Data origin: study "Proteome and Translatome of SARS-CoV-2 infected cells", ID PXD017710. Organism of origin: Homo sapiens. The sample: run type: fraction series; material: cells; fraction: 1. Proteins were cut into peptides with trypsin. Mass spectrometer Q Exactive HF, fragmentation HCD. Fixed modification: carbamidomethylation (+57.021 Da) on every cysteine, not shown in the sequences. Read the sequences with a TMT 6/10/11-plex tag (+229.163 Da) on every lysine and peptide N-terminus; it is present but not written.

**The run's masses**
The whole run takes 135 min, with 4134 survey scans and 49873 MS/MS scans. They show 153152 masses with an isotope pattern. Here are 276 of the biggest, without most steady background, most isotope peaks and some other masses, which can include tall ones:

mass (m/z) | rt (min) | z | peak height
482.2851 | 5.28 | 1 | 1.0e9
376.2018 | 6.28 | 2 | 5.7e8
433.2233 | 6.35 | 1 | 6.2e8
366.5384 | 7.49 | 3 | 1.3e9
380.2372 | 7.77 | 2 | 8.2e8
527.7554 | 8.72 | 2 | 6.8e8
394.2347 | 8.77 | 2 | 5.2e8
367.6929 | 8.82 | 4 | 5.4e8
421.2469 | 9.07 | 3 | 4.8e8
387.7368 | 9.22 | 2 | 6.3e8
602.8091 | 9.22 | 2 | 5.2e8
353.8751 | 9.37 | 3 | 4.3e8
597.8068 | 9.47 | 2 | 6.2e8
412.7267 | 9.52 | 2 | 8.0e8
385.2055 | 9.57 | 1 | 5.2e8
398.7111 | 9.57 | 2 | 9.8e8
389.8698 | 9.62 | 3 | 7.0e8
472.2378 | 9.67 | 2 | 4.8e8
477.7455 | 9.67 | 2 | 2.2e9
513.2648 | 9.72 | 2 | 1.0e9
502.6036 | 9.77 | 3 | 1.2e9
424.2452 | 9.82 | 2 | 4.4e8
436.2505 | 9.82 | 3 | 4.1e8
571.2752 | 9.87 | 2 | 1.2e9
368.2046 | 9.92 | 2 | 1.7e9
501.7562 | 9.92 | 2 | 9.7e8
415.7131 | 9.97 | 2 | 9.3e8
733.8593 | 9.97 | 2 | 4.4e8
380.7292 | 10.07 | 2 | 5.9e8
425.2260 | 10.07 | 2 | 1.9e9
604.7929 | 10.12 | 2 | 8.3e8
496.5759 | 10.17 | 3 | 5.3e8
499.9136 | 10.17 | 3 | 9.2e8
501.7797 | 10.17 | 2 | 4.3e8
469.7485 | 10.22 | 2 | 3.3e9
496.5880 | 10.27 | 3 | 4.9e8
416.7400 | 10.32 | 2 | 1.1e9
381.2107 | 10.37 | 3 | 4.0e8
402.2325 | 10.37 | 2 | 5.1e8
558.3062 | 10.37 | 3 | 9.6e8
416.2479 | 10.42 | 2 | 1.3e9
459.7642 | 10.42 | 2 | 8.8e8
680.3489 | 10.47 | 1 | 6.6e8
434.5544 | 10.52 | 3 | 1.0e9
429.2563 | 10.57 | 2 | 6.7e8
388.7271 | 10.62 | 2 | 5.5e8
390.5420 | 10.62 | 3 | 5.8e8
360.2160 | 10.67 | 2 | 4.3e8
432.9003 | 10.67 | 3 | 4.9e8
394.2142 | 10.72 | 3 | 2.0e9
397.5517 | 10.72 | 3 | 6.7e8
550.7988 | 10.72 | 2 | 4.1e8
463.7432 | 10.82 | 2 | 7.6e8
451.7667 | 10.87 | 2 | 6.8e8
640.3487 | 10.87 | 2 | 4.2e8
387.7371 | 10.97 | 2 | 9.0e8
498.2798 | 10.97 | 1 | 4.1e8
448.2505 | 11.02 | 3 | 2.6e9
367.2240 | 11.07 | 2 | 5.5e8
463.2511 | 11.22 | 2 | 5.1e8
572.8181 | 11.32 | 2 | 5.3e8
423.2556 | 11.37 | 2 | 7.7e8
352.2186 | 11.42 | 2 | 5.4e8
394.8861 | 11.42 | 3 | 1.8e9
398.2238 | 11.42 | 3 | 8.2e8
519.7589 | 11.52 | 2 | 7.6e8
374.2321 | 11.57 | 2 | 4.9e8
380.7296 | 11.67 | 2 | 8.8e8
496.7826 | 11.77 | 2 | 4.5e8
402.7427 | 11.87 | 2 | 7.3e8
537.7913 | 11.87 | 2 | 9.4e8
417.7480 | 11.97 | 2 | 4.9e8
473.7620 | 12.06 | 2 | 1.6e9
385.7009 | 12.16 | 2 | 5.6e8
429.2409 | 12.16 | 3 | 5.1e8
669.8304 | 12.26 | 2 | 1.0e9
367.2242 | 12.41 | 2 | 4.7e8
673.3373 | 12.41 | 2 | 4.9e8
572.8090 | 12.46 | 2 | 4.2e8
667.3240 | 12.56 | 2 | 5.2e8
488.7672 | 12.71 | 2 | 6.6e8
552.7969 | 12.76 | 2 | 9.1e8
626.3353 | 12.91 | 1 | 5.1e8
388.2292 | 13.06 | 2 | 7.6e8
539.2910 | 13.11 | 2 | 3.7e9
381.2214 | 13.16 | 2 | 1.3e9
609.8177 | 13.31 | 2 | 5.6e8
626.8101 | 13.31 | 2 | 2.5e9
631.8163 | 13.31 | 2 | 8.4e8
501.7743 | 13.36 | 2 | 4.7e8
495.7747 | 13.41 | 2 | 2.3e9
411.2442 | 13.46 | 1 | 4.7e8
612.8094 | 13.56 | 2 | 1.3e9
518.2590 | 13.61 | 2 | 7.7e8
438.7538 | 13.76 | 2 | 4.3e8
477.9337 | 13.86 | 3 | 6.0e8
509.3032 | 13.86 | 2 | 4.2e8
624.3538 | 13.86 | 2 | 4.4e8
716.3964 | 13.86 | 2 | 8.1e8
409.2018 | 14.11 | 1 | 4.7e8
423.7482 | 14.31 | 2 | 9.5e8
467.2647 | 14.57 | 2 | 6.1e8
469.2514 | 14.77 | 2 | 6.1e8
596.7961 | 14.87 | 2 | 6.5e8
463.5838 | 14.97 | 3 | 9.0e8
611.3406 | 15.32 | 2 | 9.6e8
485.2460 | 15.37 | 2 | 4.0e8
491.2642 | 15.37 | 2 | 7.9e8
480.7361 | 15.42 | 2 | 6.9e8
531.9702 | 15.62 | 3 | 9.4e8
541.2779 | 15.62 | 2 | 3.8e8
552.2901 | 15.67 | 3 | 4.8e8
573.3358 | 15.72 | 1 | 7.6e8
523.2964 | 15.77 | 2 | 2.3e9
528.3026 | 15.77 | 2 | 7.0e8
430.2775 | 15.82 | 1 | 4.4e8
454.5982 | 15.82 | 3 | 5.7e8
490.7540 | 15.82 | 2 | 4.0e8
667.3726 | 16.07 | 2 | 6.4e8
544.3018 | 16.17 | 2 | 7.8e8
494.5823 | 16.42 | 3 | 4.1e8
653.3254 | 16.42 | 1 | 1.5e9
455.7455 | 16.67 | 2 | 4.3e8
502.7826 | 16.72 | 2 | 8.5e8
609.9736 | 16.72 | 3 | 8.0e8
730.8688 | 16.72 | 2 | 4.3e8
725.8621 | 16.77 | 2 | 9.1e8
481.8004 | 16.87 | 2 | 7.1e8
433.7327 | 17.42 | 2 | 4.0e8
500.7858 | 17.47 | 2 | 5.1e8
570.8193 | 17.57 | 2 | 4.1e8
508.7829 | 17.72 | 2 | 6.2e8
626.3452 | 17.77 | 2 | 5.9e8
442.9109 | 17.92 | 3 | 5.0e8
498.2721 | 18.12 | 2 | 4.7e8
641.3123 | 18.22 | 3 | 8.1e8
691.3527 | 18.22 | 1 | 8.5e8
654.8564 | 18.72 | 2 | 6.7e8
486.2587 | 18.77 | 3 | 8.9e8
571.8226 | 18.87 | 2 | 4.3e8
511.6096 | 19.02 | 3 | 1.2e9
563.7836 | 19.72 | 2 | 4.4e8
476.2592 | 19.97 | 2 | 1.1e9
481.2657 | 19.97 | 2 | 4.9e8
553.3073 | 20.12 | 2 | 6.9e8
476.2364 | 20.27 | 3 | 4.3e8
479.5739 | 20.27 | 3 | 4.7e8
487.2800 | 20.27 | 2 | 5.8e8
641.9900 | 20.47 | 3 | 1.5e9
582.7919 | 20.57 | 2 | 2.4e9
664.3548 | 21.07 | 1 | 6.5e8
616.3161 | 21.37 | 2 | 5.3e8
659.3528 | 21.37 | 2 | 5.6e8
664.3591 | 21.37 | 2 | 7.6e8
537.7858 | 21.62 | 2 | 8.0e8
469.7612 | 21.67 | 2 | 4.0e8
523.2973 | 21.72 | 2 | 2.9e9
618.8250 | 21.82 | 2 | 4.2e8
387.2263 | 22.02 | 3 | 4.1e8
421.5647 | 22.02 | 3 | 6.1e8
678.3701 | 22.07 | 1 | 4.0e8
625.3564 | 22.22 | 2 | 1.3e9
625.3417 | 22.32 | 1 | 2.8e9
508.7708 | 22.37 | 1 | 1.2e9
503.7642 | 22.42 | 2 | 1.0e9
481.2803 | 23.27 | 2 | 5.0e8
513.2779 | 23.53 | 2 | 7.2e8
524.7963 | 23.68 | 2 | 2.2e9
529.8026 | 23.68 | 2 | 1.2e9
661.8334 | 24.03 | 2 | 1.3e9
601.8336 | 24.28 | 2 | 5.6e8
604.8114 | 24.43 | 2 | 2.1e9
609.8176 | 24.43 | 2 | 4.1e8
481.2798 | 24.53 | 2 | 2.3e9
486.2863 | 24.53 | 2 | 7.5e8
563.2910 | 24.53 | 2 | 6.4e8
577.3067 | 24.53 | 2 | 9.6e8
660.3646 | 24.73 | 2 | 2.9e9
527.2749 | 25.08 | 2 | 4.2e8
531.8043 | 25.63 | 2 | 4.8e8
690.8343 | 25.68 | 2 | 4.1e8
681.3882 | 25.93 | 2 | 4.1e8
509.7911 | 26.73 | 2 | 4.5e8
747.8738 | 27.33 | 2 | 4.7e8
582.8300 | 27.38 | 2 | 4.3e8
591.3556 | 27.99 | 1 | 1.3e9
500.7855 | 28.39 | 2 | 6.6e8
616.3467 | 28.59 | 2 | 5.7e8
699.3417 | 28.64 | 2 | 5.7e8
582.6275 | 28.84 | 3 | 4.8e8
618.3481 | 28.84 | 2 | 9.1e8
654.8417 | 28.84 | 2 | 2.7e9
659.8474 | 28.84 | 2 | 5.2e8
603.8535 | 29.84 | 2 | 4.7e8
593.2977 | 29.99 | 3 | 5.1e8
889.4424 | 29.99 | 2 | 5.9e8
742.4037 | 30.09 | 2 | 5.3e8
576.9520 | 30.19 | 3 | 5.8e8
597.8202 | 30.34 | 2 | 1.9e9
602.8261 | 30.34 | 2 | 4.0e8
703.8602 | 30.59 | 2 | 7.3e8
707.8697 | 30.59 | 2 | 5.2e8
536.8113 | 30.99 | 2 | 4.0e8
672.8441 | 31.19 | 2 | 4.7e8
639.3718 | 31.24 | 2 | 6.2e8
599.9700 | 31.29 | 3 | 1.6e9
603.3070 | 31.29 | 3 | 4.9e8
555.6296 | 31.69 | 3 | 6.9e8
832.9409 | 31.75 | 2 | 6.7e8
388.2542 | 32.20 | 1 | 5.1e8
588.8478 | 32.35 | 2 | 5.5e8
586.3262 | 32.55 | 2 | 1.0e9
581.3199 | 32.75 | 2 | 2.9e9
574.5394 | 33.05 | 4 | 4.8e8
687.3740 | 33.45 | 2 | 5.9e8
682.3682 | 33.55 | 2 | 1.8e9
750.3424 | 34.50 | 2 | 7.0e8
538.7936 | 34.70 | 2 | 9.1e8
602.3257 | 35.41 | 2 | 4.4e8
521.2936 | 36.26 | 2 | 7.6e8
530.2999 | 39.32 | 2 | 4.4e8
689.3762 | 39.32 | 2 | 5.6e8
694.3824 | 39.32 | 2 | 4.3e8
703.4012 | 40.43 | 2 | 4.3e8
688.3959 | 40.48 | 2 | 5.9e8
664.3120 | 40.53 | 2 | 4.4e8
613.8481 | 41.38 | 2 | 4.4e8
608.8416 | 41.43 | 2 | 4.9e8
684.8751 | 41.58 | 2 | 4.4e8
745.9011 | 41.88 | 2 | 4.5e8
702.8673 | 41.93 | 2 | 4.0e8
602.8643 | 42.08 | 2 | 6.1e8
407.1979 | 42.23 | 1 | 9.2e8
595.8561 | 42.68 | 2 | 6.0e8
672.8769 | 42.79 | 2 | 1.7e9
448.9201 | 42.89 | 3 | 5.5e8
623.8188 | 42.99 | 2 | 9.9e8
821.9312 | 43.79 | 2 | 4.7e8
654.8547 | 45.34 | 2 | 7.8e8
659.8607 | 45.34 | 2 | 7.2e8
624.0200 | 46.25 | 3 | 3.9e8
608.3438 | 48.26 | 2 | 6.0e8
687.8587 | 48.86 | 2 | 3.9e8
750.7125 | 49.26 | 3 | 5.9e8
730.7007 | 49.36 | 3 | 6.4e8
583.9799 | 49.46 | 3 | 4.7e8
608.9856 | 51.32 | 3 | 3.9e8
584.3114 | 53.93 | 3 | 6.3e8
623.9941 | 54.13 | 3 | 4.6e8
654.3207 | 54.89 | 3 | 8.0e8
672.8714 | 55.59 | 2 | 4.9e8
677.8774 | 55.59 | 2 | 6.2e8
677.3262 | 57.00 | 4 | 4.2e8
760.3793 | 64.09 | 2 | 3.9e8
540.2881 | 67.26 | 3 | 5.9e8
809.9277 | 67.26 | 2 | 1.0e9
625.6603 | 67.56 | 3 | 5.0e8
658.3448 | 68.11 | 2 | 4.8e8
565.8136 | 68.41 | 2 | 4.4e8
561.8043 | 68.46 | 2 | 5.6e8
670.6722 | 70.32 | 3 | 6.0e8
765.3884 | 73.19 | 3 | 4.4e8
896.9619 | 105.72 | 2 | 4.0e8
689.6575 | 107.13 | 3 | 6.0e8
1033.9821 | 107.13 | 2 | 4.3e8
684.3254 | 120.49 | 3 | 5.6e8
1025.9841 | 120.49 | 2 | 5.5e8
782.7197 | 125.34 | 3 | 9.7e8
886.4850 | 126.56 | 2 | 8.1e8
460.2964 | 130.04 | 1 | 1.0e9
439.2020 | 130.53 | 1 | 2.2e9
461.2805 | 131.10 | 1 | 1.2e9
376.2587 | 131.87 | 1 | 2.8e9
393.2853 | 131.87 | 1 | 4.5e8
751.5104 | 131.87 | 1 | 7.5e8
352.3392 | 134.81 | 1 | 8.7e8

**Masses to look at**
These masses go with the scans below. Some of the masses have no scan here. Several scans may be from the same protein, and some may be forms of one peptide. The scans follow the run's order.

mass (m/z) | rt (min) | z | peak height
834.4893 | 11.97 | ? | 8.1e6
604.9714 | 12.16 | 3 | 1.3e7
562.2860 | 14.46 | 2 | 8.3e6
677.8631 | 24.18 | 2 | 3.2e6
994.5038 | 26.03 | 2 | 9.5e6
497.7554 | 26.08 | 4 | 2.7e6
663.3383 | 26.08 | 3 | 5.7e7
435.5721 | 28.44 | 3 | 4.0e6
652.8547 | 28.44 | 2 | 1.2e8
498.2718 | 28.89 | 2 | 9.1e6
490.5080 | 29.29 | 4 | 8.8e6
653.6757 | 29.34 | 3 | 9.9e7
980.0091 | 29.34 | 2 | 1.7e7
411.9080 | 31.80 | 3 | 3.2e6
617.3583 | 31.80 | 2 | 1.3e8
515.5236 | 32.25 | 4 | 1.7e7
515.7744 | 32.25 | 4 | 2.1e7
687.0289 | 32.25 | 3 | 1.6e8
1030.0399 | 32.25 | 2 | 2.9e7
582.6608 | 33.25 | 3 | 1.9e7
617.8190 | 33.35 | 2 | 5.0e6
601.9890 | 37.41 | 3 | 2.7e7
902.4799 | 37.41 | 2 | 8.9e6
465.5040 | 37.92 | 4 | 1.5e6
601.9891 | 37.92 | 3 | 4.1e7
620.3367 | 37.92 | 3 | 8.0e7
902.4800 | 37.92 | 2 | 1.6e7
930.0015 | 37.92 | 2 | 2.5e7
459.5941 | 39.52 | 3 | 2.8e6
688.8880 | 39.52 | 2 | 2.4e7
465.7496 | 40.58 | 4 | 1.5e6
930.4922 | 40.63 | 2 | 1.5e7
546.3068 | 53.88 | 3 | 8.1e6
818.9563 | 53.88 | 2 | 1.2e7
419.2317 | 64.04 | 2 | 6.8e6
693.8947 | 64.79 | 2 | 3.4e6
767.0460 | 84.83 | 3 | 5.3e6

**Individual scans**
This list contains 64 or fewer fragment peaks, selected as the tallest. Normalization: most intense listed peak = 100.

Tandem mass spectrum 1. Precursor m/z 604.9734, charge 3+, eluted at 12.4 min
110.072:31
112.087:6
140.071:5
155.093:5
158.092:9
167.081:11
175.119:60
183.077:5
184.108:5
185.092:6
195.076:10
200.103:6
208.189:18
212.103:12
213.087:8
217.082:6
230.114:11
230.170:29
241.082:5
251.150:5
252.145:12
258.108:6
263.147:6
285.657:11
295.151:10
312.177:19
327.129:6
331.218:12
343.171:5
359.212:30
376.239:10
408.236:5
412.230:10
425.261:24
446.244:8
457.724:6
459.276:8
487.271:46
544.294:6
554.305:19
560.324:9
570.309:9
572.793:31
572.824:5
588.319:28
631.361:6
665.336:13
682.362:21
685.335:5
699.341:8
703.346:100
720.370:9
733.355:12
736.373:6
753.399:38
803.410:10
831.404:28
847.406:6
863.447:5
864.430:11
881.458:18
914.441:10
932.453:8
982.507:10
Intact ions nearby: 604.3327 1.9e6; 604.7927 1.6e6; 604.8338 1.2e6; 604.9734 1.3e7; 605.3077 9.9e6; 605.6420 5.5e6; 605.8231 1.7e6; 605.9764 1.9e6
Proposed peptide: EQTDQTQAQELHR
Est. probability: 0.99
Runners-up: nothing close
Assigned peaks: 703.346 b4, 175.119 y1, 487.271 b2, 753.399 y6, 110.072 imm H, 359.212 b1, 230.170 tag ion, 588.319 b3, 831.404 b5, 425.261 y3, 682.362 y5, 554.305 y4, 312.177 y2, 881.458 y7, 665.336 y5-NH3, 331.218 a1, 212.103 int(QT-H2O), 864.430 y7-NH3, 230.114 int(QT), 295.151 y2-NH3, 914.441 b6-H2O, 982.507 y8, 803.410 a5, 158.092 y1-NH3, 560.324 a3, 570.309 b3-H2O, 459.276 a2, 932.453 b6, 112.087 imm R-NH3, 200.103 int(QA), 736.373 y6-NH3, 258.108 int(QE), 217.082 int(TD), 685.335 b4-H2O, 408.236 y3-NH3, 251.150 int(LH), 863.447 y7-H2O

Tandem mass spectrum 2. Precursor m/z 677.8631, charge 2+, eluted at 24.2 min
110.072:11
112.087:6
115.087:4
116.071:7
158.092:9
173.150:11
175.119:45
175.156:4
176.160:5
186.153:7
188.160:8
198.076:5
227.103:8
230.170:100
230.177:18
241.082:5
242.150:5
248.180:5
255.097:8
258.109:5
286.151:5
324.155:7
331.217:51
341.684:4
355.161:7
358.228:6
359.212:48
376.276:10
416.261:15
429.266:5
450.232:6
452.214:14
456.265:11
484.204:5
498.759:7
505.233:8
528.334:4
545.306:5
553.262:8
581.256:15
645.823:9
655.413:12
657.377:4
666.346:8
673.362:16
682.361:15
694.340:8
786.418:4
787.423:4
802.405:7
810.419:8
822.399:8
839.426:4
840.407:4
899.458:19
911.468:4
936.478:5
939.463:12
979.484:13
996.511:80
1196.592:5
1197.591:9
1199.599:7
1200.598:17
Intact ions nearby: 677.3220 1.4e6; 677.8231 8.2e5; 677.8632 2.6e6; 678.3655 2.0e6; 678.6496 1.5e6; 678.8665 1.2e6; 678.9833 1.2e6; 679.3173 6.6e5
Proposed peptide: EPPEQELQR
Est. probability: 0.99
Runners-up: nothing close
Assigned peaks: 230.170 tag ion, 996.511 y8, 331.217 a1, 359.212 b1, 175.119 y1, 899.458 y7, 673.362 y5, 581.256 int(PPEQE), 416.261 y3, 682.361 b4, 452.214 int(PPEQ), 979.484 y8-NH3, 939.463 b6, 456.265 b2, 158.092 y1-NH3, 227.103 int(PE), 810.419 b5, 694.340 int(PPEQEL), 802.405 y6, 498.759 y8²⁺, 355.161 int(PEQ), 324.155 int(PPE), 112.087 imm R-NH3, 450.232 y7²⁺, 258.109 int(EQ), 484.204 int(PEQE), 242.150 int(LQ), 286.151 y2-NH3, 545.306 y4, 911.468 a6

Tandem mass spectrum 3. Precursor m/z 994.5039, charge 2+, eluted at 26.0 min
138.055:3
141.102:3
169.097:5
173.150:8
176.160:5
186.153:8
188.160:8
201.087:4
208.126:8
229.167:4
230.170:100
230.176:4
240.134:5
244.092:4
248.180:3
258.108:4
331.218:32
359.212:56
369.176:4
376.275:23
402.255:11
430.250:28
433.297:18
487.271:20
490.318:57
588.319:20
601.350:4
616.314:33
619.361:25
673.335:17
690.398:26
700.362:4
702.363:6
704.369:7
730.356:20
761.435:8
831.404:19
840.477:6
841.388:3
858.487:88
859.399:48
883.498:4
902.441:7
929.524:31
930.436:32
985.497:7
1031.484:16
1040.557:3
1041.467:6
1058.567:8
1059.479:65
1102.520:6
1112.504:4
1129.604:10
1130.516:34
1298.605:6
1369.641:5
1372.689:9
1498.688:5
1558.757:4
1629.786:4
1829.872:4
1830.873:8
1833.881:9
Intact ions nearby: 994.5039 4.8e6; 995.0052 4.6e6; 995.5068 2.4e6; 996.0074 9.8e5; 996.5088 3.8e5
Proposed peptide: EAGEGGEAEAPAAEGGK
Est. probability: 0.99
Runners-up: nothing close
Assigned peaks: 230.170 tag ion, 858.487 y7, 1059.479 b9, 490.318 y3, 359.212 b1, 859.399 b7, 1130.516 b10, 616.314 b4, 331.218 a1, 930.436 b8, 929.524 y8, 430.250 b2, 690.398 y5, 619.361 y4, 376.275 y1, 487.271 b3, 588.319 a4, 730.356 b6, 831.404 a7, 433.297 y2, 673.335 b5, 1031.484 a9, 402.255 a2, 1129.604 y10, 1372.689 y13, 1058.567 y9, 761.435 y6, 902.441 a8, 985.497 parent-H2O²⁺, 1102.520 a10, 1298.605 b12, 1041.467 b9-H2O, 840.477 y7-H2O, 702.363 a6, 240.134 int(APA), 169.097 int(AP), 1369.641 b13, 1498.688 b14, 244.092 int(GEG), 201.087 int(EA), 1629.786 y16, 601.350 y4-H2O, 258.108 int(AGE), 1558.757 y15, 1112.504 b10-H2O, 369.176 int(AEAP), 841.388 b7-H2O, 1040.557 y9-H2O, 141.102 int(AP-CO)

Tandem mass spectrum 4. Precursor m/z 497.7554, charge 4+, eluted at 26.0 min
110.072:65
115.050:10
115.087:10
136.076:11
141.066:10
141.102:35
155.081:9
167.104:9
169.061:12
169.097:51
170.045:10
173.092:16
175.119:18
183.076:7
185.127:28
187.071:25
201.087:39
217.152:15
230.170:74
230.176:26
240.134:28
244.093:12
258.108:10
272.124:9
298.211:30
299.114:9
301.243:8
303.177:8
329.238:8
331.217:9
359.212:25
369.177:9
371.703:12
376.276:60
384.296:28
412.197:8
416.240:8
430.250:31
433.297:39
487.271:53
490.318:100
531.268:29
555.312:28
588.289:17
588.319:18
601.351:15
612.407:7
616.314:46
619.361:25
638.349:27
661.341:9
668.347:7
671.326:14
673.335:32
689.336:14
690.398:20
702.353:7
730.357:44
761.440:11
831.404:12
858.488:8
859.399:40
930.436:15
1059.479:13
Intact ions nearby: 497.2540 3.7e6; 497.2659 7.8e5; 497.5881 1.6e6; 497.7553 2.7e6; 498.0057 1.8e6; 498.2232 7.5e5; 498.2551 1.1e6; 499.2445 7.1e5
Same neutral mass as scan 3, at another charge and at about the same time. Shared peaks include that scan's b9, y1, y2, y3, y4, y5, y6 and y7.
Proposed peptide: EAGEGGEAEAPAAEGGK
Est. probability: 0.99
Runners-up: nothing close
Assigned peaks: 490.318 y3, 230.170 tag ion, 376.276 y1, 487.271 b3, 169.097 int(AP), 616.314 b4, 730.357 b6, 859.399 b7, 433.297 y2, 201.087 int(EA), 141.102 int(AP-CO), 673.335 b5, 430.250 b2, 240.134 int(APA), 187.071 int(GE), 619.361 y4, 359.212 b1, 690.398 y5, 588.319 a4, 173.092 int(EA-CO), 601.351 y4-H2O, 217.152 y2²⁺, 930.436 b8, 1059.479 b9, 831.404 a7, 169.061 int(GE-H2O), 244.093 int(GEG), 761.440 y6, 258.108 int(AGE), 115.050 int(GG), 331.217 a1, 369.177 int(AEAP), 272.124 int(AEA), 858.488 y7, 183.076 int(EA-H2O)

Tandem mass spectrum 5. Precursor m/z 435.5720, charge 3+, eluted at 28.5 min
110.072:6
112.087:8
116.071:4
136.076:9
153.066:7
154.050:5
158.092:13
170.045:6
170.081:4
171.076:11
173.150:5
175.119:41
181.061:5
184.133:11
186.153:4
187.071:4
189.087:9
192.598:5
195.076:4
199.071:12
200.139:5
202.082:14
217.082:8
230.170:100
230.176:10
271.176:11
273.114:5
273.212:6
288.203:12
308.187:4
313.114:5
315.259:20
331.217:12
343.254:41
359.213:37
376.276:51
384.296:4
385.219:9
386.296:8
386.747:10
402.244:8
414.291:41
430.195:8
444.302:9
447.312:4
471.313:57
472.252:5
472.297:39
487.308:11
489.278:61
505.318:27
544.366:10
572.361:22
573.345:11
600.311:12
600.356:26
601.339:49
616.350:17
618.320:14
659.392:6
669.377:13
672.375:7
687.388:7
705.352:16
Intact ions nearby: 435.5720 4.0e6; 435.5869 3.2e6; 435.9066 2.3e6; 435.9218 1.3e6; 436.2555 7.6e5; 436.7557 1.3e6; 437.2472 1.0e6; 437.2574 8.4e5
Proposed peptide: LAGESESNLR
Est. probability: 0.99
Runners-up: nothing close
Assigned peaks: 230.170 tag ion, 489.278 y4, 471.313 b3, 414.291 b2, 343.254 b1, 175.119 y1, 600.356 b4, 572.361 a4, 315.259 a1, 705.352 y6, 618.320 y5, 202.082 int(SN), 669.377 b5-H2O, 158.092 y1-NH3, 600.311 y5-H2O, 288.203 y2, 199.071 int(ES-H2O), 271.176 y2-NH3, 189.087 int(ES-CO), 385.219 y3-NH3, 402.244 y3, 217.082 int(ES), 112.087 imm R-NH3, 386.296 a2, 687.388 b5, 659.392 a5, 472.252 y4-NH3, 187.071 int(GE)

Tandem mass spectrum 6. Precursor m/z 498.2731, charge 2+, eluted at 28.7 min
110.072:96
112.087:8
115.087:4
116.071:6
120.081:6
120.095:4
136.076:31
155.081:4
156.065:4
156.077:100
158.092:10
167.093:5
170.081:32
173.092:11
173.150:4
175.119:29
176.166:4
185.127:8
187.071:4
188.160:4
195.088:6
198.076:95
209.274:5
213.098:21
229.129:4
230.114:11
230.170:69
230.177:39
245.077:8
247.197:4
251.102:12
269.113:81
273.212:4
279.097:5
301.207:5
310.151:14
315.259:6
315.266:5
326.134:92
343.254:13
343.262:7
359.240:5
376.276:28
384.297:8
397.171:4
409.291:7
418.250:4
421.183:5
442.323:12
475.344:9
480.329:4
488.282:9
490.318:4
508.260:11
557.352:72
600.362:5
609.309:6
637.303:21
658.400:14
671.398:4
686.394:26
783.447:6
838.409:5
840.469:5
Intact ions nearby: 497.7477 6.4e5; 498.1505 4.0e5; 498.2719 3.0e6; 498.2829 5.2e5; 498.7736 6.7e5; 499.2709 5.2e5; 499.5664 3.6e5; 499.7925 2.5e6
Proposed peptide: LVDEPGH
Est. probability: 0.99
Runners-up: nothing close
Assigned peaks: 156.077 y1, 110.072 imm H, 557.352 b3, 230.170 tag ion, 686.394 b4, 213.098 y2, 658.400 a4, 310.151 y3, 343.254 b1, 442.323 b2, 315.259 a1, 783.447 b5, 195.088 y2-H2O, 840.469 b6, 421.183 y4-H2O

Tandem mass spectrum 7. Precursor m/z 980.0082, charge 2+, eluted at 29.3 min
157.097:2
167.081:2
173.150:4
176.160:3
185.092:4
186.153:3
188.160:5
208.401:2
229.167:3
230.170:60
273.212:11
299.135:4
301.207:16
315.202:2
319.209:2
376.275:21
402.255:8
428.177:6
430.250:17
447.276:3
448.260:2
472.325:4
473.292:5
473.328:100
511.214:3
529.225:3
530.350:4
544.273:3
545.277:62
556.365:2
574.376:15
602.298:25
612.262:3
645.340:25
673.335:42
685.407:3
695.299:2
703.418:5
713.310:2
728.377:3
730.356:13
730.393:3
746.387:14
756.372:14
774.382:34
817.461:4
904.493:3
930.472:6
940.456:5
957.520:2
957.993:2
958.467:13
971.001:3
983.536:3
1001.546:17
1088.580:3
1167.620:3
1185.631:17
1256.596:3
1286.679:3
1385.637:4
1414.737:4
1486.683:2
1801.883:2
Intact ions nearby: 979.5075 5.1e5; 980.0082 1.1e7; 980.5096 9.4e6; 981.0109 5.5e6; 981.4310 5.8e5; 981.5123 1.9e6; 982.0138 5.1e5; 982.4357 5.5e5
Proposed peptide: AEDGATPSPSNETPK
Est. probability: 0.99
Runners-up: nothing close
Assigned peaks: 473.328 y2, 545.277 b3, 230.170 tag ion, 673.335 b5, 774.382 b6, 645.340 a5, 602.298 b4, 376.275 y1, 1185.631 y9, 430.250 b2, 1001.546 y7, 301.207 b1, 574.376 y3, 756.372 b6-H2O, 746.387 a6, 958.467 b8, 273.212 a1, 402.255 a2, 428.177 int(PSNE), 930.472 a8, 940.456 b8-H2O, 703.418 y4, 1385.637 b12, 817.461 y5, 299.135 int(PSN), 1414.737 y12, 185.092 int(PS), 529.225 int(PSNET), 1256.596 b11, 685.407 y4-H2O, 1088.580 y8, 612.262 int(PSPSNE), 1167.620 y9-H2O, 904.493 y6, 983.536 y7-H2O, 971.001 parent-H2O²⁺, 1286.679 y10, 556.365 y3-H2O, 167.081 int(PS-H2O), 1486.683 b13, 157.097 int(PS-CO)

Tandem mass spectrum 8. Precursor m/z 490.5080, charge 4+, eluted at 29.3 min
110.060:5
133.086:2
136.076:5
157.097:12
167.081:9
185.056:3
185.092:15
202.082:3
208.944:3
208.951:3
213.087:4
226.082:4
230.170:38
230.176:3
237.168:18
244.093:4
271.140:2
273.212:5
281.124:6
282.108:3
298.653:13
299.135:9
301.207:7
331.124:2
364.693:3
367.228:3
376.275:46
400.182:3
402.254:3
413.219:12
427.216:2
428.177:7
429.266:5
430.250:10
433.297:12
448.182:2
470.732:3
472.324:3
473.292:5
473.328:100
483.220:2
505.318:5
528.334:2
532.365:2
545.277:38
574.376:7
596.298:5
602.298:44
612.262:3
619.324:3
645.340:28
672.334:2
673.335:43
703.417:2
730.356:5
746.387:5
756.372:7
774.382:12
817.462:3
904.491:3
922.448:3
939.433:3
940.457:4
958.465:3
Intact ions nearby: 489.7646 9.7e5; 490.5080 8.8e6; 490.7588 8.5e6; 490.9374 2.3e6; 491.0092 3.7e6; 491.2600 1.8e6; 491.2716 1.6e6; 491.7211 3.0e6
The same neutral mass as scan 7, in a different charge state and at about the same time. Shared peaks include scan 7's b6, b8, y1, y2, y3, y4, y5 and y6.
Proposed peptide: AEDGATPSPSNETPK
Est. probability: 0.99
Runners-up: nothing close
Assigned peaks: 473.328 y2, 376.275 y1, 602.298 b4, 673.335 b5, 545.277 b3, 230.170 tag ion, 645.340 a5, 237.168 y2²⁺, 185.092 int(PS), 157.097 int(PS-CO), 774.382 b6, 430.250 b2, 167.081 int(PS-H2O), 299.135 int(PSN), 756.372 b6-H2O, 301.207 b1, 574.376 y3, 428.177 int(PSNE), 281.124 int(PSN-H2O), 273.212 a1, 746.387 a6, 940.457 b8-H2O, 226.082 int(NE-H2O), 244.093 int(NE), 904.491 y6, 202.082 int(SN), 402.254 a2, 958.465 b8, 612.262 int(PSPSNE), 817.462 y5, 331.124 int(SNE), 483.220 int(PSPSN), 703.417 y4

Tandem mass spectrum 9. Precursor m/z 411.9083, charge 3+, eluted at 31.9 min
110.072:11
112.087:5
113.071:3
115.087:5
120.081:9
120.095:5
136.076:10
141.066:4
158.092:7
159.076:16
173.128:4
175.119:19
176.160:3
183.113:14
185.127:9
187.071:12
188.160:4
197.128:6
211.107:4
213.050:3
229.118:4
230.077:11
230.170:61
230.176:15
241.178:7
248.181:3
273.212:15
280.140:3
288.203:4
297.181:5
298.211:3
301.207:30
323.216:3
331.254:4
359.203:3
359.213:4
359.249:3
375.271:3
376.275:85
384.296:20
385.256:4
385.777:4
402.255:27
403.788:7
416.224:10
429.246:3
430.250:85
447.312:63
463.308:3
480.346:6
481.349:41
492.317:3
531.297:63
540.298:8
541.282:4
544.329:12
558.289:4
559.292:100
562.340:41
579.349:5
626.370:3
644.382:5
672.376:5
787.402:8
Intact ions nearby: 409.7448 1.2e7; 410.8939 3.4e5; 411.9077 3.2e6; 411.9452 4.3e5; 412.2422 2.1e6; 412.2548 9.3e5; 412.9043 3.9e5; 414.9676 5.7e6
Proposed peptide: AEEIDAK
Est. probability: 0.99
Runners-up: nothing close
Assigned peaks: 559.292 b3, 376.275 y1, 430.250 b2, 531.297 a3, 447.312 y2, 230.170 tag ion, 562.340 y3, 301.207 b1, 402.255 a2, 159.076 int(DA-CO), 273.212 a1, 187.071 int(DA), 544.329 y3-H2O, 787.402 b5, 644.382 a4, 672.376 b4, 541.282 b3-H2O, 229.118 int(ID), 359.249 y1-NH3

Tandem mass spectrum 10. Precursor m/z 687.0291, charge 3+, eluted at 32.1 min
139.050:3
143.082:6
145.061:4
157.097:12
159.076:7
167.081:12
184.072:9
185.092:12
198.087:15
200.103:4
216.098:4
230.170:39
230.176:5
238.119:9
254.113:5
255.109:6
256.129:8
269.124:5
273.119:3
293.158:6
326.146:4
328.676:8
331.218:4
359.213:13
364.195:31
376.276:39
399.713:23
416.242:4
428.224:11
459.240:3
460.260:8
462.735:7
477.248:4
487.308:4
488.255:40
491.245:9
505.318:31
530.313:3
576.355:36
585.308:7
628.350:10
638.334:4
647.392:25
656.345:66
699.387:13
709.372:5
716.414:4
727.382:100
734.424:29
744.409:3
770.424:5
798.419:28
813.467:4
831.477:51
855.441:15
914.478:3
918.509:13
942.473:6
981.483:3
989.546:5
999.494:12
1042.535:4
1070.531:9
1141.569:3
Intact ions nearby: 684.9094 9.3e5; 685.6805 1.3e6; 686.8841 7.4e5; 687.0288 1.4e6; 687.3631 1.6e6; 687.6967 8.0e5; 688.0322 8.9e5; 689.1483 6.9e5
Proposed peptide: EEPAAAGSGAASPSAAEK
Est. probability: 0.99
Runners-up: nothing close
Assigned peaks: 727.382 b5, 656.345 b4, 831.477 y6, 488.255 b2, 376.276 y1, 230.170 tag ion, 576.355 y3, 505.318 y2, 734.424 y5, 798.419 b6, 647.392 y4, 855.441 b7, 198.087 int(AGS-H2O), 359.213 b1, 918.509 y7, 699.387 a5, 167.081 int(SP-H2O), 999.494 b9, 185.092 int(SP), 157.097 int(SP-CO), 628.350 a4, 238.119 int(ASP-H2O), 1070.531 b10, 460.260 a2, 256.129 int(ASP), 159.076 int(AS), 585.308 b3, 143.082 int(AA), 942.473 b8, 989.546 y8, 709.372 b5-H2O, 770.424 a6, 145.061 int(GS), 487.308 y2-H2O, 416.242 y6²⁺, 1042.535 a10, 638.334 b4-H2O, 331.218 a1, 200.103 int(AAG), 216.098 int(AGS), 813.467 y6-H2O, 716.414 y5-H2O, 914.478 a8, 1141.569 b11, 273.119 int(AGSG), 981.483 b9-H2O

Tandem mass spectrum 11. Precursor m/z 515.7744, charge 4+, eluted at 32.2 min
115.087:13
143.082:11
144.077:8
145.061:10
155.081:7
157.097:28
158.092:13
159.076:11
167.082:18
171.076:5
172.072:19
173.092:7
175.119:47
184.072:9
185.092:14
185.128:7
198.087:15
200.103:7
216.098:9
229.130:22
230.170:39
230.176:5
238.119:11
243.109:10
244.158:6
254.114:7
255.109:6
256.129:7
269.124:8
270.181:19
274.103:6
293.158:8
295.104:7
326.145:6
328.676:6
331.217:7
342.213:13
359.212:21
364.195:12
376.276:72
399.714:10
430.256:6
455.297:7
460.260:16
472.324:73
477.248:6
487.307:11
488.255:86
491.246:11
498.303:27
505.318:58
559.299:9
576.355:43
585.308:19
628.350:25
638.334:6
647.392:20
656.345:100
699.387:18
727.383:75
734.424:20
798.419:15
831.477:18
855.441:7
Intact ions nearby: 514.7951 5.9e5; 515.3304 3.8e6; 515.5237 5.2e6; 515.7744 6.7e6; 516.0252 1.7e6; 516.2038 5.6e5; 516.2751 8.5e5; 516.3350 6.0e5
Proposed peptide: EEPAAAGSGAASPSAAEK selected as M+1
Est. probability: 0.99
Runners-up: nothing close
Assigned peaks: 656.345 b4, 488.255 b2, 727.383 b5, 376.276 y1, 505.318 y2, 576.355 y3, 230.170 tag ion, 157.097 int(SP-CO), 628.350 a4, 359.212 b1, 647.392 y4, 734.424 y5, 585.308 b3, 831.477 y6, 699.387 a5, 167.082 int(SP-H2O), 460.260 a2, 198.087 int(AGS-H2O), 798.419 b6, 185.092 int(SP), 115.087 int(AA-CO), 238.119 int(ASP-H2O), 143.082 int(AA), 487.307 y2-H2O, 159.076 int(AS), 145.061 int(GS), 216.098 int(AGS), 256.129 int(ASP), 331.217 a1, 200.103 int(AAG), 855.441 b7, 638.334 b4-H2O, 244.158 y2-H2O²⁺

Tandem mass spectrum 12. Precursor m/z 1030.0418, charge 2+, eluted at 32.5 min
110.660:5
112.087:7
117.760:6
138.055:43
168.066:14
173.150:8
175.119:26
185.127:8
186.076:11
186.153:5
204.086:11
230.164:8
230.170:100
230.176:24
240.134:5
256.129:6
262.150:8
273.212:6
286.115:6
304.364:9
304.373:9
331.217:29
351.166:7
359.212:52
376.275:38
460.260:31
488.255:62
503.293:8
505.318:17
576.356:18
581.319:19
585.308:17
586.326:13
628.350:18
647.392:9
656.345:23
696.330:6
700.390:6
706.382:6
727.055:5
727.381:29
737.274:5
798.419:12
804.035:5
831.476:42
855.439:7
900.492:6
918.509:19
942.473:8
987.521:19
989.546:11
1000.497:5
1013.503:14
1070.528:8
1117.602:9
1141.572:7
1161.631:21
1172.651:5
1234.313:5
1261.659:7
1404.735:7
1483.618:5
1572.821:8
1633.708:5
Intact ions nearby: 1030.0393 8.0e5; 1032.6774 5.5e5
The same neutral mass as scan 10, at another charge and at about the same time. The peaks in common include that scan's b11, y1, y2, y3, y4, y6, y7 and y8.
Proposed peptide: EEPAAAGSGAASPSAAEK
Est. probability: 0.99
Runners-up: nothing close
Assigned peaks: 230.170 tag ion, 488.255 b2, 359.212 b1, 831.476 y6, 376.275 y1, 460.260 a2, 331.217 a1, 727.381 b5, 656.345 b4, 918.509 y7, 628.350 a4, 576.356 y3, 505.318 y2, 585.308 b3, 798.419 b6, 989.546 y8, 1117.602 y10, 647.392 y4, 942.473 b8, 1070.528 b10, 855.439 b7, 1141.572 b11, 1261.659 y12, 900.492 y7-H2O, 256.129 int(ASP), 240.134 int(PAA)

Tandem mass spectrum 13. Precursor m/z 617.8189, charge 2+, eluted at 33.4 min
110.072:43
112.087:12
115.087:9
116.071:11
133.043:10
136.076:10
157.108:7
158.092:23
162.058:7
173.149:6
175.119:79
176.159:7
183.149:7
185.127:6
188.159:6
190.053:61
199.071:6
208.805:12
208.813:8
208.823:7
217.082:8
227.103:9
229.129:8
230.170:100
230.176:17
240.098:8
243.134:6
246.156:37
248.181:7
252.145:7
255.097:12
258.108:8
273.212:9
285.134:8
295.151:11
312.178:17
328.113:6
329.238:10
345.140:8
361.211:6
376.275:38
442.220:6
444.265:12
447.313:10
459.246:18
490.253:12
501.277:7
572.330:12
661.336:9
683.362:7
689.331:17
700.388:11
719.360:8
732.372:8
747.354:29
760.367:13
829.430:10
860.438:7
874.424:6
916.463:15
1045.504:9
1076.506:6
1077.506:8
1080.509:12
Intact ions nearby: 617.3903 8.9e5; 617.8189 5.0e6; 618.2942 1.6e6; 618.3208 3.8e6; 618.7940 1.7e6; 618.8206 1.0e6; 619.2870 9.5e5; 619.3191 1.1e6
Proposed peptide: MEQELEAR
Est. probability: 0.99
Runners-up: nothing close
Assigned peaks: 230.170 tag ion, 175.119 y1, 246.156 y2, 747.354 b4, 158.092 y1-NH3, 490.253 b2, 112.087 imm R-NH3, 719.360 a4, 229.129 y2-NH3, 860.438 b5, 157.108 y1-H2O, 361.211 b1, 874.424 y7

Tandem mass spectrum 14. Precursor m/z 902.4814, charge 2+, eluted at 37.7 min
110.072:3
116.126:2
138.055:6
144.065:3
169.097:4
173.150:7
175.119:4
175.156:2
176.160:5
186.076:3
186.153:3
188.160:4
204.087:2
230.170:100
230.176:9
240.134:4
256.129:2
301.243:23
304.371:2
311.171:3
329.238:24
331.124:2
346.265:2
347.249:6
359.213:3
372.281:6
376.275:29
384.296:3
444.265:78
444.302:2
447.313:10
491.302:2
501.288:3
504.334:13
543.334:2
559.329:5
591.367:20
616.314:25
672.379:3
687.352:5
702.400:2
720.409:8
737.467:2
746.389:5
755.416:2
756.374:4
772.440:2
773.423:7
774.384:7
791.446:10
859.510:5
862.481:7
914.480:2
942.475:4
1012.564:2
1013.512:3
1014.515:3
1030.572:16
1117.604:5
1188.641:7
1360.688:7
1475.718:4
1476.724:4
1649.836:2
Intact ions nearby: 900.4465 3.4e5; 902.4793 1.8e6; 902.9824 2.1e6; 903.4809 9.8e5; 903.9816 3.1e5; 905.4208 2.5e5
Proposed peptide: VN[Deamidated]GDASPAAAESGAK
Est. probability: 0.99
Runners-up: nothing close
Assigned peaks: 230.170 tag ion, 444.265 b2, 376.275 y1, 616.314 b4, 329.238 b1, 301.243 a1, 591.367 y4, 1030.572 y9, 504.334 y3, 791.446 y6, 447.313 y2, 720.409 y5, 774.384 b6, 862.481 y7, 1360.688 y13, 1188.641 y11, 687.352 b5, 746.389 a6, 1117.604 y10, 756.374 b6-H2O, 240.134 int(PAA), 1476.724 y14 iso1, 942.475 b8, 169.097 int(PA), 1475.718 y14, 1014.515 b9 iso1, 311.171 int(PAAA), 501.288 b3, 1013.512 b9, 256.129 int(ASP), 702.400 y5-H2O, 1012.564 y9-H2O, 331.124 int(GDAS), 914.480 a8

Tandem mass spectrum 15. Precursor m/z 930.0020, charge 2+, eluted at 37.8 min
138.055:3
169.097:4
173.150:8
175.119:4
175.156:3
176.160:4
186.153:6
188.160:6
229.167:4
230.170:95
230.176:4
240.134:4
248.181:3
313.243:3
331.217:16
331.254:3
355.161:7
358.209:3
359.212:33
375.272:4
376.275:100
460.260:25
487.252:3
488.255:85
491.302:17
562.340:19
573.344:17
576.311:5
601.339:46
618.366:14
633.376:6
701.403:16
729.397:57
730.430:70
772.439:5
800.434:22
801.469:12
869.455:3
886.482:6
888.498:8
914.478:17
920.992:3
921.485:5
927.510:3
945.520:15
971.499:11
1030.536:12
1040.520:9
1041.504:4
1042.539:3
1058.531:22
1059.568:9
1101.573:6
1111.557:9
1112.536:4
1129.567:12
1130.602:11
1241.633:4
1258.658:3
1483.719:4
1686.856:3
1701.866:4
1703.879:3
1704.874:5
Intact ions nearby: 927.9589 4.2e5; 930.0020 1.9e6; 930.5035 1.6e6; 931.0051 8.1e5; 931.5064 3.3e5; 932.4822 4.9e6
Proposed peptide: EELQANGSAPAADK
Est. probability: 0.99
Runners-up: nothing close
Assigned peaks: 376.275 y1, 230.170 tag ion, 488.255 b2, 730.430 y5, 729.397 b4, 601.339 b3, 359.212 b1, 460.260 a2, 1058.531 b8, 800.434 b5, 562.340 y3, 491.302 y2, 573.344 a3, 914.478 b6, 701.403 a4, 331.217 a1, 945.520 y8, 801.469 y6, 1129.567 b9, 1030.536 a8, 971.499 b7, 1130.602 y10, 1059.568 y9, 1040.520 b8-H2O, 1111.557 b9-H2O, 888.498 y7, 355.161 int(PAAD), 886.482 a6, 1101.573 a9, 633.376 y4, 772.439 a5, 921.485 parent-NH3²⁺, 169.097 int(AP), 1041.504 b8-NH3, 1241.633 y11-NH3, 1112.536 b9-NH3, 240.134 int(APA), 1483.719 b13, 1258.658 y11, 920.992 parent-H2O²⁺, 927.510 y8-H2O, 1042.539 y9-NH3

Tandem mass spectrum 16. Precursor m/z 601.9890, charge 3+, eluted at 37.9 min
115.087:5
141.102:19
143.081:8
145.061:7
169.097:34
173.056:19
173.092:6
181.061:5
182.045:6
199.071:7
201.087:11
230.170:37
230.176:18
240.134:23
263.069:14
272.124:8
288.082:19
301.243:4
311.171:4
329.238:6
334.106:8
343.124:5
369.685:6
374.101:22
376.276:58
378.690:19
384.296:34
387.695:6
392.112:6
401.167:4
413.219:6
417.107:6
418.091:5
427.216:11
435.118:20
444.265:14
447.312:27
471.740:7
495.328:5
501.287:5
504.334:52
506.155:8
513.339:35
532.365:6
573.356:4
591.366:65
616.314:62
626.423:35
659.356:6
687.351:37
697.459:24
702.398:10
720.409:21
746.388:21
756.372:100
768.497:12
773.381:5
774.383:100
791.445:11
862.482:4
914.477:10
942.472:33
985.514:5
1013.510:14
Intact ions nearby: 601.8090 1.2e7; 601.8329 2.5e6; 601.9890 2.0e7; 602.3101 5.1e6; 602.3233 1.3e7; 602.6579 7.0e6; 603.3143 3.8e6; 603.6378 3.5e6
The same neutral mass as scan 14, in a different charge state and at about the same time. The peaks in common include that scan's b9, y1, y2, y3, y4, y5, y6 and y7.
Proposed peptide: VN[Deamidated]GDASPAAAESGAK
Est. probability: 0.99
Runners-up: nothing close
Assigned peaks: 756.372 b6-H2O, 774.383 b6, 591.366 y4, 616.314 b4, 376.276 y1, 504.334 y3, 687.351 b5, 230.170 tag ion, 169.097 int(PA), 942.472 b8, 447.312 y2, 240.134 int(PAA), 746.388 a6, 720.409 y5, 288.082 int(N[Deamidated]GD), 141.102 int(PA-CO), 173.056 int(N[Deamidated]G), 1013.510 b9, 444.265 b2, 791.445 y6, 201.087 int(AE), 914.477 a8, 702.398 y5-H2O, 143.081 int(AA), 272.124 int(AAE), 145.061 int(SG), 329.238 b1, 173.092 int(AE-CO), 659.356 a5, 501.287 b3, 115.087 int(AA-CO), 985.514 a9, 862.482 y7, 573.356 y4-H2O, 301.243 a1, 311.171 int(PAAA)

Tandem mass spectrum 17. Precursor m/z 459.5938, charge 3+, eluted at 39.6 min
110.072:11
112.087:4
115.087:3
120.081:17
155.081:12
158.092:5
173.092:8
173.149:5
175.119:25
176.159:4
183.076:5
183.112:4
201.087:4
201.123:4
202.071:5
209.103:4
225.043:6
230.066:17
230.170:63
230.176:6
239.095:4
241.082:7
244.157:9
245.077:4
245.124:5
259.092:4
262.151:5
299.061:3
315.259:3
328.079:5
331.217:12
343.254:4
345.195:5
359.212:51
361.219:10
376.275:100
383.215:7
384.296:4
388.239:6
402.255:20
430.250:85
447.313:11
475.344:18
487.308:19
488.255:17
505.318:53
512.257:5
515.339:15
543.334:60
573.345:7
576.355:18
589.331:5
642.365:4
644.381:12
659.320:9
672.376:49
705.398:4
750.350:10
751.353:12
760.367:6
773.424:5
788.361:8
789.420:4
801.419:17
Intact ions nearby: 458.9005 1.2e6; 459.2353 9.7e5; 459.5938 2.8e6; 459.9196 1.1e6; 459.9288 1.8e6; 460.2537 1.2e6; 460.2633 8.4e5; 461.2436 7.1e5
Proposed peptide: EALEEAEK
Est. probability: 0.99
Runners-up: nothing close
Assigned peaks: 376.275 y1, 430.250 b2, 230.170 tag ion, 543.334 b3, 505.318 y2, 359.212 b1, 672.376 b4, 402.255 a2, 487.308 y2-H2O, 576.355 y3, 801.419 b5, 515.339 a3, 644.381 a4, 331.217 a1, 244.157 y2-H2O²⁺, 173.092 int(EA-CO), 241.082 int(EE-H2O), 773.424 a5, 183.076 int(EA-H2O), 259.092 int(EE), 705.398 y4, 201.087 int(EA)
Likely interfering peptide: ITESEEVVSR (3+, m/z 459.92): 175.119 y1, 262.151 y2, 361.219 y3, 573.345 b3, 589.331 y5, 789.420 b5

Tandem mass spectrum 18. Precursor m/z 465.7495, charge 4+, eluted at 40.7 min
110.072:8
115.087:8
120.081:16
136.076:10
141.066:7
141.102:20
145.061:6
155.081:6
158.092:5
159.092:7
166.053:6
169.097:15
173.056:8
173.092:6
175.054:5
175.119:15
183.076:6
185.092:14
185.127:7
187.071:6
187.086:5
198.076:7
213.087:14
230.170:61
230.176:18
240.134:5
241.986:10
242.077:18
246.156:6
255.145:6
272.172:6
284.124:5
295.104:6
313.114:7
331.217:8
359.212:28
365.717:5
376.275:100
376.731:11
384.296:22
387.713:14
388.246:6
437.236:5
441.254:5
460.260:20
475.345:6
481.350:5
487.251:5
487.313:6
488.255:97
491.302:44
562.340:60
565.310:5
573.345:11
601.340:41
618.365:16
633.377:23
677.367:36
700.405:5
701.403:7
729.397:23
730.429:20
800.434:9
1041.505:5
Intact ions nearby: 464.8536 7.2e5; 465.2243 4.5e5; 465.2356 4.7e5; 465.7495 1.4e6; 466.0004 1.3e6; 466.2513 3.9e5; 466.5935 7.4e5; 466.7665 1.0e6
Relative to scan 15, the neutral mass is about 0.98 Da heavier. The peaks in common include that scan's b3, b4, b5, y1, y2, y3, y4 and y5.
Proposed peptide: EELQAN[Deamidated]GSAPAADK
Est. probability: 0.90
Runners-up: nothing close
Assigned peaks: 376.275 y1, 488.255 b2, 230.170 tag ion, 562.340 y3, 491.302 y2, 601.340 b3, 359.212 b1, 729.397 b4, 633.377 y4, 141.102 int(AP-CO), 730.429 y5, 460.260 a2, 169.097 int(AP), 573.345 a3, 800.434 b5, 331.217 a1, 173.056 int(N[Deamidated]G), 701.403 a4, 187.071 int(AN[Deamidated]), 246.156 y2²⁺, 145.061 int(GS), 240.134 int(APA), 1041.505 b8-H2O, 365.717 y5²⁺

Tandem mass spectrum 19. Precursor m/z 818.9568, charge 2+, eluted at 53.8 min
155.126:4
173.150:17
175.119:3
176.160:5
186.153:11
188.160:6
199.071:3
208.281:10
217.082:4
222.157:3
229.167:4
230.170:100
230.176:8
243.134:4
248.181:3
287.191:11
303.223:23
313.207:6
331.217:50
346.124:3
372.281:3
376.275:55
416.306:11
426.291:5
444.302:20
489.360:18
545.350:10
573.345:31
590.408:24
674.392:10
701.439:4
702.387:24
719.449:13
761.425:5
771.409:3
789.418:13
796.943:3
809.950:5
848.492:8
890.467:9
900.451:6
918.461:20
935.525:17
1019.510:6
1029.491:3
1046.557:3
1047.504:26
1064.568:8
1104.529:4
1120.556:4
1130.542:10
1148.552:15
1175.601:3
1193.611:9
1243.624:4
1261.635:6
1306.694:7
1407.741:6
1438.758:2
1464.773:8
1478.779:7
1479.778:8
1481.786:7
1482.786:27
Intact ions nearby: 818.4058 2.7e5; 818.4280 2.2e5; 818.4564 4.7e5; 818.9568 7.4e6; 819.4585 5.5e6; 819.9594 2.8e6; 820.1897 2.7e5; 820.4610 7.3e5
Proposed peptide: TIEESEETLK
Est. probability: 0.99
Runners-up: nothing close
Assigned peaks: 230.170 tag ion, 376.275 y1, 331.217 b1, 573.345 b3, 1047.504 b7, 702.387 b4, 590.408 y3, 303.223 a1, 444.302 b2, 918.461 b6, 489.360 y2, 935.525 y6, 1148.552 b8, 789.418 b5, 719.449 y4, 416.306 a2, 674.392 a4, 1130.542 b8-H2O, 545.350 a3, 890.467 a6, 1193.611 y8, 1064.568 y7, 848.492 y5, 1306.694 y9, 1019.510 a7, 1261.635 b9, 900.451 b6-H2O, 761.425 a5, 426.291 b2-H2O, 809.950 parent-H2O²⁺, 1120.556 a8, 243.134 int(IE), 1243.624 b9-H2O, 701.439 y4-H2O, 217.082 int(ES), 771.409 b5-H2O, 1046.557 y7-H2O, 199.071 int(ES-H2O), 1175.601 y8-H2O, 346.124 int(EES), 1029.491 b7-H2O

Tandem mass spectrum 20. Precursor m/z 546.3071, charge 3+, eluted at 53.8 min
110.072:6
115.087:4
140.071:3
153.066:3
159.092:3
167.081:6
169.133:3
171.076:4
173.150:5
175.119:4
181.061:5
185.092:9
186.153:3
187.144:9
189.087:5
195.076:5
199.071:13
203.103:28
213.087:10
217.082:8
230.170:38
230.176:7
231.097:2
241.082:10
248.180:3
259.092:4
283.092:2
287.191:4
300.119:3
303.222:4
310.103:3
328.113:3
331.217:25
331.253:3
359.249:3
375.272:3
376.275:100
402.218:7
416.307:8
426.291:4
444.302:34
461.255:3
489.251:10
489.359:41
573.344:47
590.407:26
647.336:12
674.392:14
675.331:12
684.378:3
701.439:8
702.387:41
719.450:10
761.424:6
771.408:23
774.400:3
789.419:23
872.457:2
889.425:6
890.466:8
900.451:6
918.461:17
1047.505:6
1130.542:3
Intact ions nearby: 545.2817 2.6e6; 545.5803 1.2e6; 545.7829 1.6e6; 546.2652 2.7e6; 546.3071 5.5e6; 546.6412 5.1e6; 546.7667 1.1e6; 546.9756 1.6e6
The same neutral mass as scan 19, in a different charge state and at about the same time. Recurring here: that scan's b4, b5, b6, b7, y1, y2, y3 and y4.
Proposed peptide: TIEESEETLK
Est. probability: 0.99
Runners-up: nothing close
Assigned peaks: 376.275 y1, 573.344 b3, 489.359 y2, 702.387 b4, 230.170 tag ion, 444.302 b2, 203.103 int(ET-CO), 590.407 y3, 331.217 b1, 789.419 b5, 771.408 b5-H2O, 918.461 b6, 674.392 a4, 199.071 int(ES-H2O), 241.082 int(EE-H2O), 719.450 y4, 213.087 int(ET-H2O), 890.466 a6, 416.307 a2, 701.439 y4-H2O, 217.082 int(ES), 761.424 a5, 1047.505 b7, 900.451 b6-H2O, 189.087 int(ES-CO), 259.092 int(EE), 287.191 y3-NH3²⁺, 426.291 b2-H2O, 303.222 a1, 359.249 y1-NH3, 684.378 b4-H2O, 1130.542 b8-H2O, 231.097 int(ET)

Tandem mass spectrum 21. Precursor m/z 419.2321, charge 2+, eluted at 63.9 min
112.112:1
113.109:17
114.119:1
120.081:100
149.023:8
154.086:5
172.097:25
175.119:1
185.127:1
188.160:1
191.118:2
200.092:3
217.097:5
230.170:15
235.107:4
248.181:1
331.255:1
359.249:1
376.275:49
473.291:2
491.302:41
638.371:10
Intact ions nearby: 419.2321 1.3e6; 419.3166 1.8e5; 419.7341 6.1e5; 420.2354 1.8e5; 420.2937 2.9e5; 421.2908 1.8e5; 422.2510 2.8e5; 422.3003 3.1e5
Proposed peptide: unknown

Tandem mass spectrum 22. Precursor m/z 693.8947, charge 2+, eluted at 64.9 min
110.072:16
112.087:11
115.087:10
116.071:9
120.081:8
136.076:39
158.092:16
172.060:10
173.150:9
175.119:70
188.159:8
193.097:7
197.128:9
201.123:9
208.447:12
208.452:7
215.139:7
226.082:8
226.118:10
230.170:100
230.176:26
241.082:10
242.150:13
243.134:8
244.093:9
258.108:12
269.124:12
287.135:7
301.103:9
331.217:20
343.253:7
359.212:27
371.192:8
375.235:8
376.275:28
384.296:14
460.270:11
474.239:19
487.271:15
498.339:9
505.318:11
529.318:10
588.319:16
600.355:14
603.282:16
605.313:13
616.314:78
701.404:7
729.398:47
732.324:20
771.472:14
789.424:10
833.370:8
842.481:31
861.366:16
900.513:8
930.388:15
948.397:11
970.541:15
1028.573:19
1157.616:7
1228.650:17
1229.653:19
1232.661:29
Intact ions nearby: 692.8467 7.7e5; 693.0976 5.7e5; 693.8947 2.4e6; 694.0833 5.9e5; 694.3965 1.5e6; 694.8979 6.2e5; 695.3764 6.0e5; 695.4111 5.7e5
Proposed peptide: EQEILQLER
Est. probability: 0.99
Runners-up: nothing close
Assigned peaks: 230.170 tag ion, 616.314 b3, 175.119 y1, 729.398 b4, 842.481 b5, 359.212 b1, 331.217 a1, 1028.573 y8, 588.319 a3, 158.092 y1-NH3, 487.271 b2, 970.541 b6, 771.472 y6, 112.087 imm R-NH3, 371.192 int(QEI), 900.513 y7, 701.404 a4, 287.135 y2-NH3

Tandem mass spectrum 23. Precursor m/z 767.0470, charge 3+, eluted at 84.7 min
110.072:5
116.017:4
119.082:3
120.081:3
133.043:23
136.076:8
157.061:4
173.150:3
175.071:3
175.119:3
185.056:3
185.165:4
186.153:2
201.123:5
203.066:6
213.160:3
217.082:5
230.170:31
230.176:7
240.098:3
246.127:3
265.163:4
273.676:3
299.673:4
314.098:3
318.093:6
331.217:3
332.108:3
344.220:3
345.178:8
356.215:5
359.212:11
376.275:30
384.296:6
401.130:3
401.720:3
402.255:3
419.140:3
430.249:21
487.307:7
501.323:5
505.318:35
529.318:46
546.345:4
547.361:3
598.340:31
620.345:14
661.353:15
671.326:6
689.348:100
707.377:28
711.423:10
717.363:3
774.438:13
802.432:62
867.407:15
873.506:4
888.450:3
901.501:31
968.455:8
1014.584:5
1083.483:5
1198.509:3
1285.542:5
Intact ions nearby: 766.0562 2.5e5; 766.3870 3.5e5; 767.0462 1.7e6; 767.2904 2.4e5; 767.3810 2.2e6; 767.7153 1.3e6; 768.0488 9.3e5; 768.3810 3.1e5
Proposed peptide: EAVCIVLSDDTCSDEK
Est. probability: 0.99
Runners-up: nothing close
Assigned peaks: 689.348 b4, 802.432 b5, 529.318 b3, 505.318 y2, 901.501 b6, 230.170 tag ion, 376.275 y1, 707.377 y4, 133.043 imm C(cam), 430.249 b2, 867.407 y5, 661.353 a4, 620.345 y3, 774.438 a5, 359.212 b1, 968.455 y6, 487.307 y2-H2O, 203.066 int(SD), 318.093 int(SDD), 1083.483 y7, 201.123 int(LS), 501.323 a3, 217.082 int(DT), 1014.584 b7, 1285.542 y9, 185.165 int(IV-CO), 873.506 a6, 1198.509 y8, 314.098 int(DDT-H2O), 402.255 a2, 213.160 int(IV), 419.140 int(SDDT), 175.071 int(SD-CO), 185.056 int(SD-H2O), 332.108 int(DDT), 331.217 a1

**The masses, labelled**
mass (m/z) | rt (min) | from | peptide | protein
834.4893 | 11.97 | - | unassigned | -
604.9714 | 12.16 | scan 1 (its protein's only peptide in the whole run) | EQTDQTQAQELHR | METTL15 (rests on one peptide)
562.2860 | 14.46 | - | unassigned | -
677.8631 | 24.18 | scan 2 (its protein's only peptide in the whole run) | EPPEQELQR | RP9 (rests on one peptide)
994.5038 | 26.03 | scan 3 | EAGEGGEAEAPAAEGGK | MARCKS
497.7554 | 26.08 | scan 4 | EAGEGGEAEAPAAEGGK | MARCKS
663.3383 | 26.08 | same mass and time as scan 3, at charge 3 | EAGEGGEAEAPAAEGGK | MARCKS
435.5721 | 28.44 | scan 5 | LAGESESNLR | VCP
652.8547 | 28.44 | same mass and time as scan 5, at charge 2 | LAGESESNLR | VCP
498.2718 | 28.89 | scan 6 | LVDEPGH | EML4
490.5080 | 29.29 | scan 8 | AEDGATPSPSNETPK | MARCKS
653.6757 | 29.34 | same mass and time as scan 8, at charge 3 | AEDGATPSPSNETPK | MARCKS
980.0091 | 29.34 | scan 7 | AEDGATPSPSNETPK | MARCKS
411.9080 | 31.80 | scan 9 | AEEIDAK | ATP6V1E1 (or a close relative)
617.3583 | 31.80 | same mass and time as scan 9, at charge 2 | AEEIDAK | ATP6V1E1 (or a close relative)
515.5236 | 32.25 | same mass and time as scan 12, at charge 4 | EEPAAAGSGAASPSAAEK | MARCKS
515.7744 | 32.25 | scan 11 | EEPAAAGSGAASPSAAEK selected as M+1 | MARCKS
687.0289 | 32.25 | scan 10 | EEPAAAGSGAASPSAAEK | MARCKS
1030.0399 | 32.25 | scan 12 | EEPAAAGSGAASPSAAEK | MARCKS
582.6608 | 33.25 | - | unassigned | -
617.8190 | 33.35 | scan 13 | MEQELEAR | GOLGA1
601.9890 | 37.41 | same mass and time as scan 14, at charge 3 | VN[Deamidated]GDASPAAAESGAK | MARCKS
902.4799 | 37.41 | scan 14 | VN[Deamidated]GDASPAAAESGAK | MARCKS
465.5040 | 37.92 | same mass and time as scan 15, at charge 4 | EELQANGSAPAADK | MARCKS
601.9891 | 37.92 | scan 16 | VN[Deamidated]GDASPAAAESGAK | MARCKS
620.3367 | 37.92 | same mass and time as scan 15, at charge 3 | EELQANGSAPAADK | MARCKS
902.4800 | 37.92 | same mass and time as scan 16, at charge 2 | VN[Deamidated]GDASPAAAESGAK | MARCKS
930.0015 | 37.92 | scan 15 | EELQANGSAPAADK | MARCKS
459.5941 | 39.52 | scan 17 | EALEEAEK | LAMB1
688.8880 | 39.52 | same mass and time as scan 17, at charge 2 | EALEEAEK | LAMB1
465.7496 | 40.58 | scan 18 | EELQAN[Deamidated]GSAPAADK | MARCKS
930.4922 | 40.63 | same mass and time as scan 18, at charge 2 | EELQAN[Deamidated]GSAPAADK | MARCKS
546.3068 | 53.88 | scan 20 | TIEESEETLK | SMC2
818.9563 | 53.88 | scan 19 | TIEESEETLK | SMC2
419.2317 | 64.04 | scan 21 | unassigned | -
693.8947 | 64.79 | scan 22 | EQEILQLER | GOLGA1
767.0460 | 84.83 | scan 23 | EAVCIVLSDDTCSDEK | VCP

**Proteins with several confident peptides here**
- Scans 3, 4, 7, 8, 10, 11, 12, 14, 15, 16 and 18: 5 peptides of Myristoylated alanine-rich C-kinase substrate (MARCKS, P29966). These scans cover residues 41-87, 138-152 and 177-193 of its 332 residues.
- Scans 5 and 23: 2 peptides of Transitional endoplasmic reticulum ATPase (VCP, P55072). These scans cover residues 66-81 and 278-287 of its 806 residues.
- Scans 13 and 22: 2 peptides of Golgin subfamily A member 1 (GOLGA1, Q92805). These scans cover residues 198-205 and 525-533 of its 767 residues.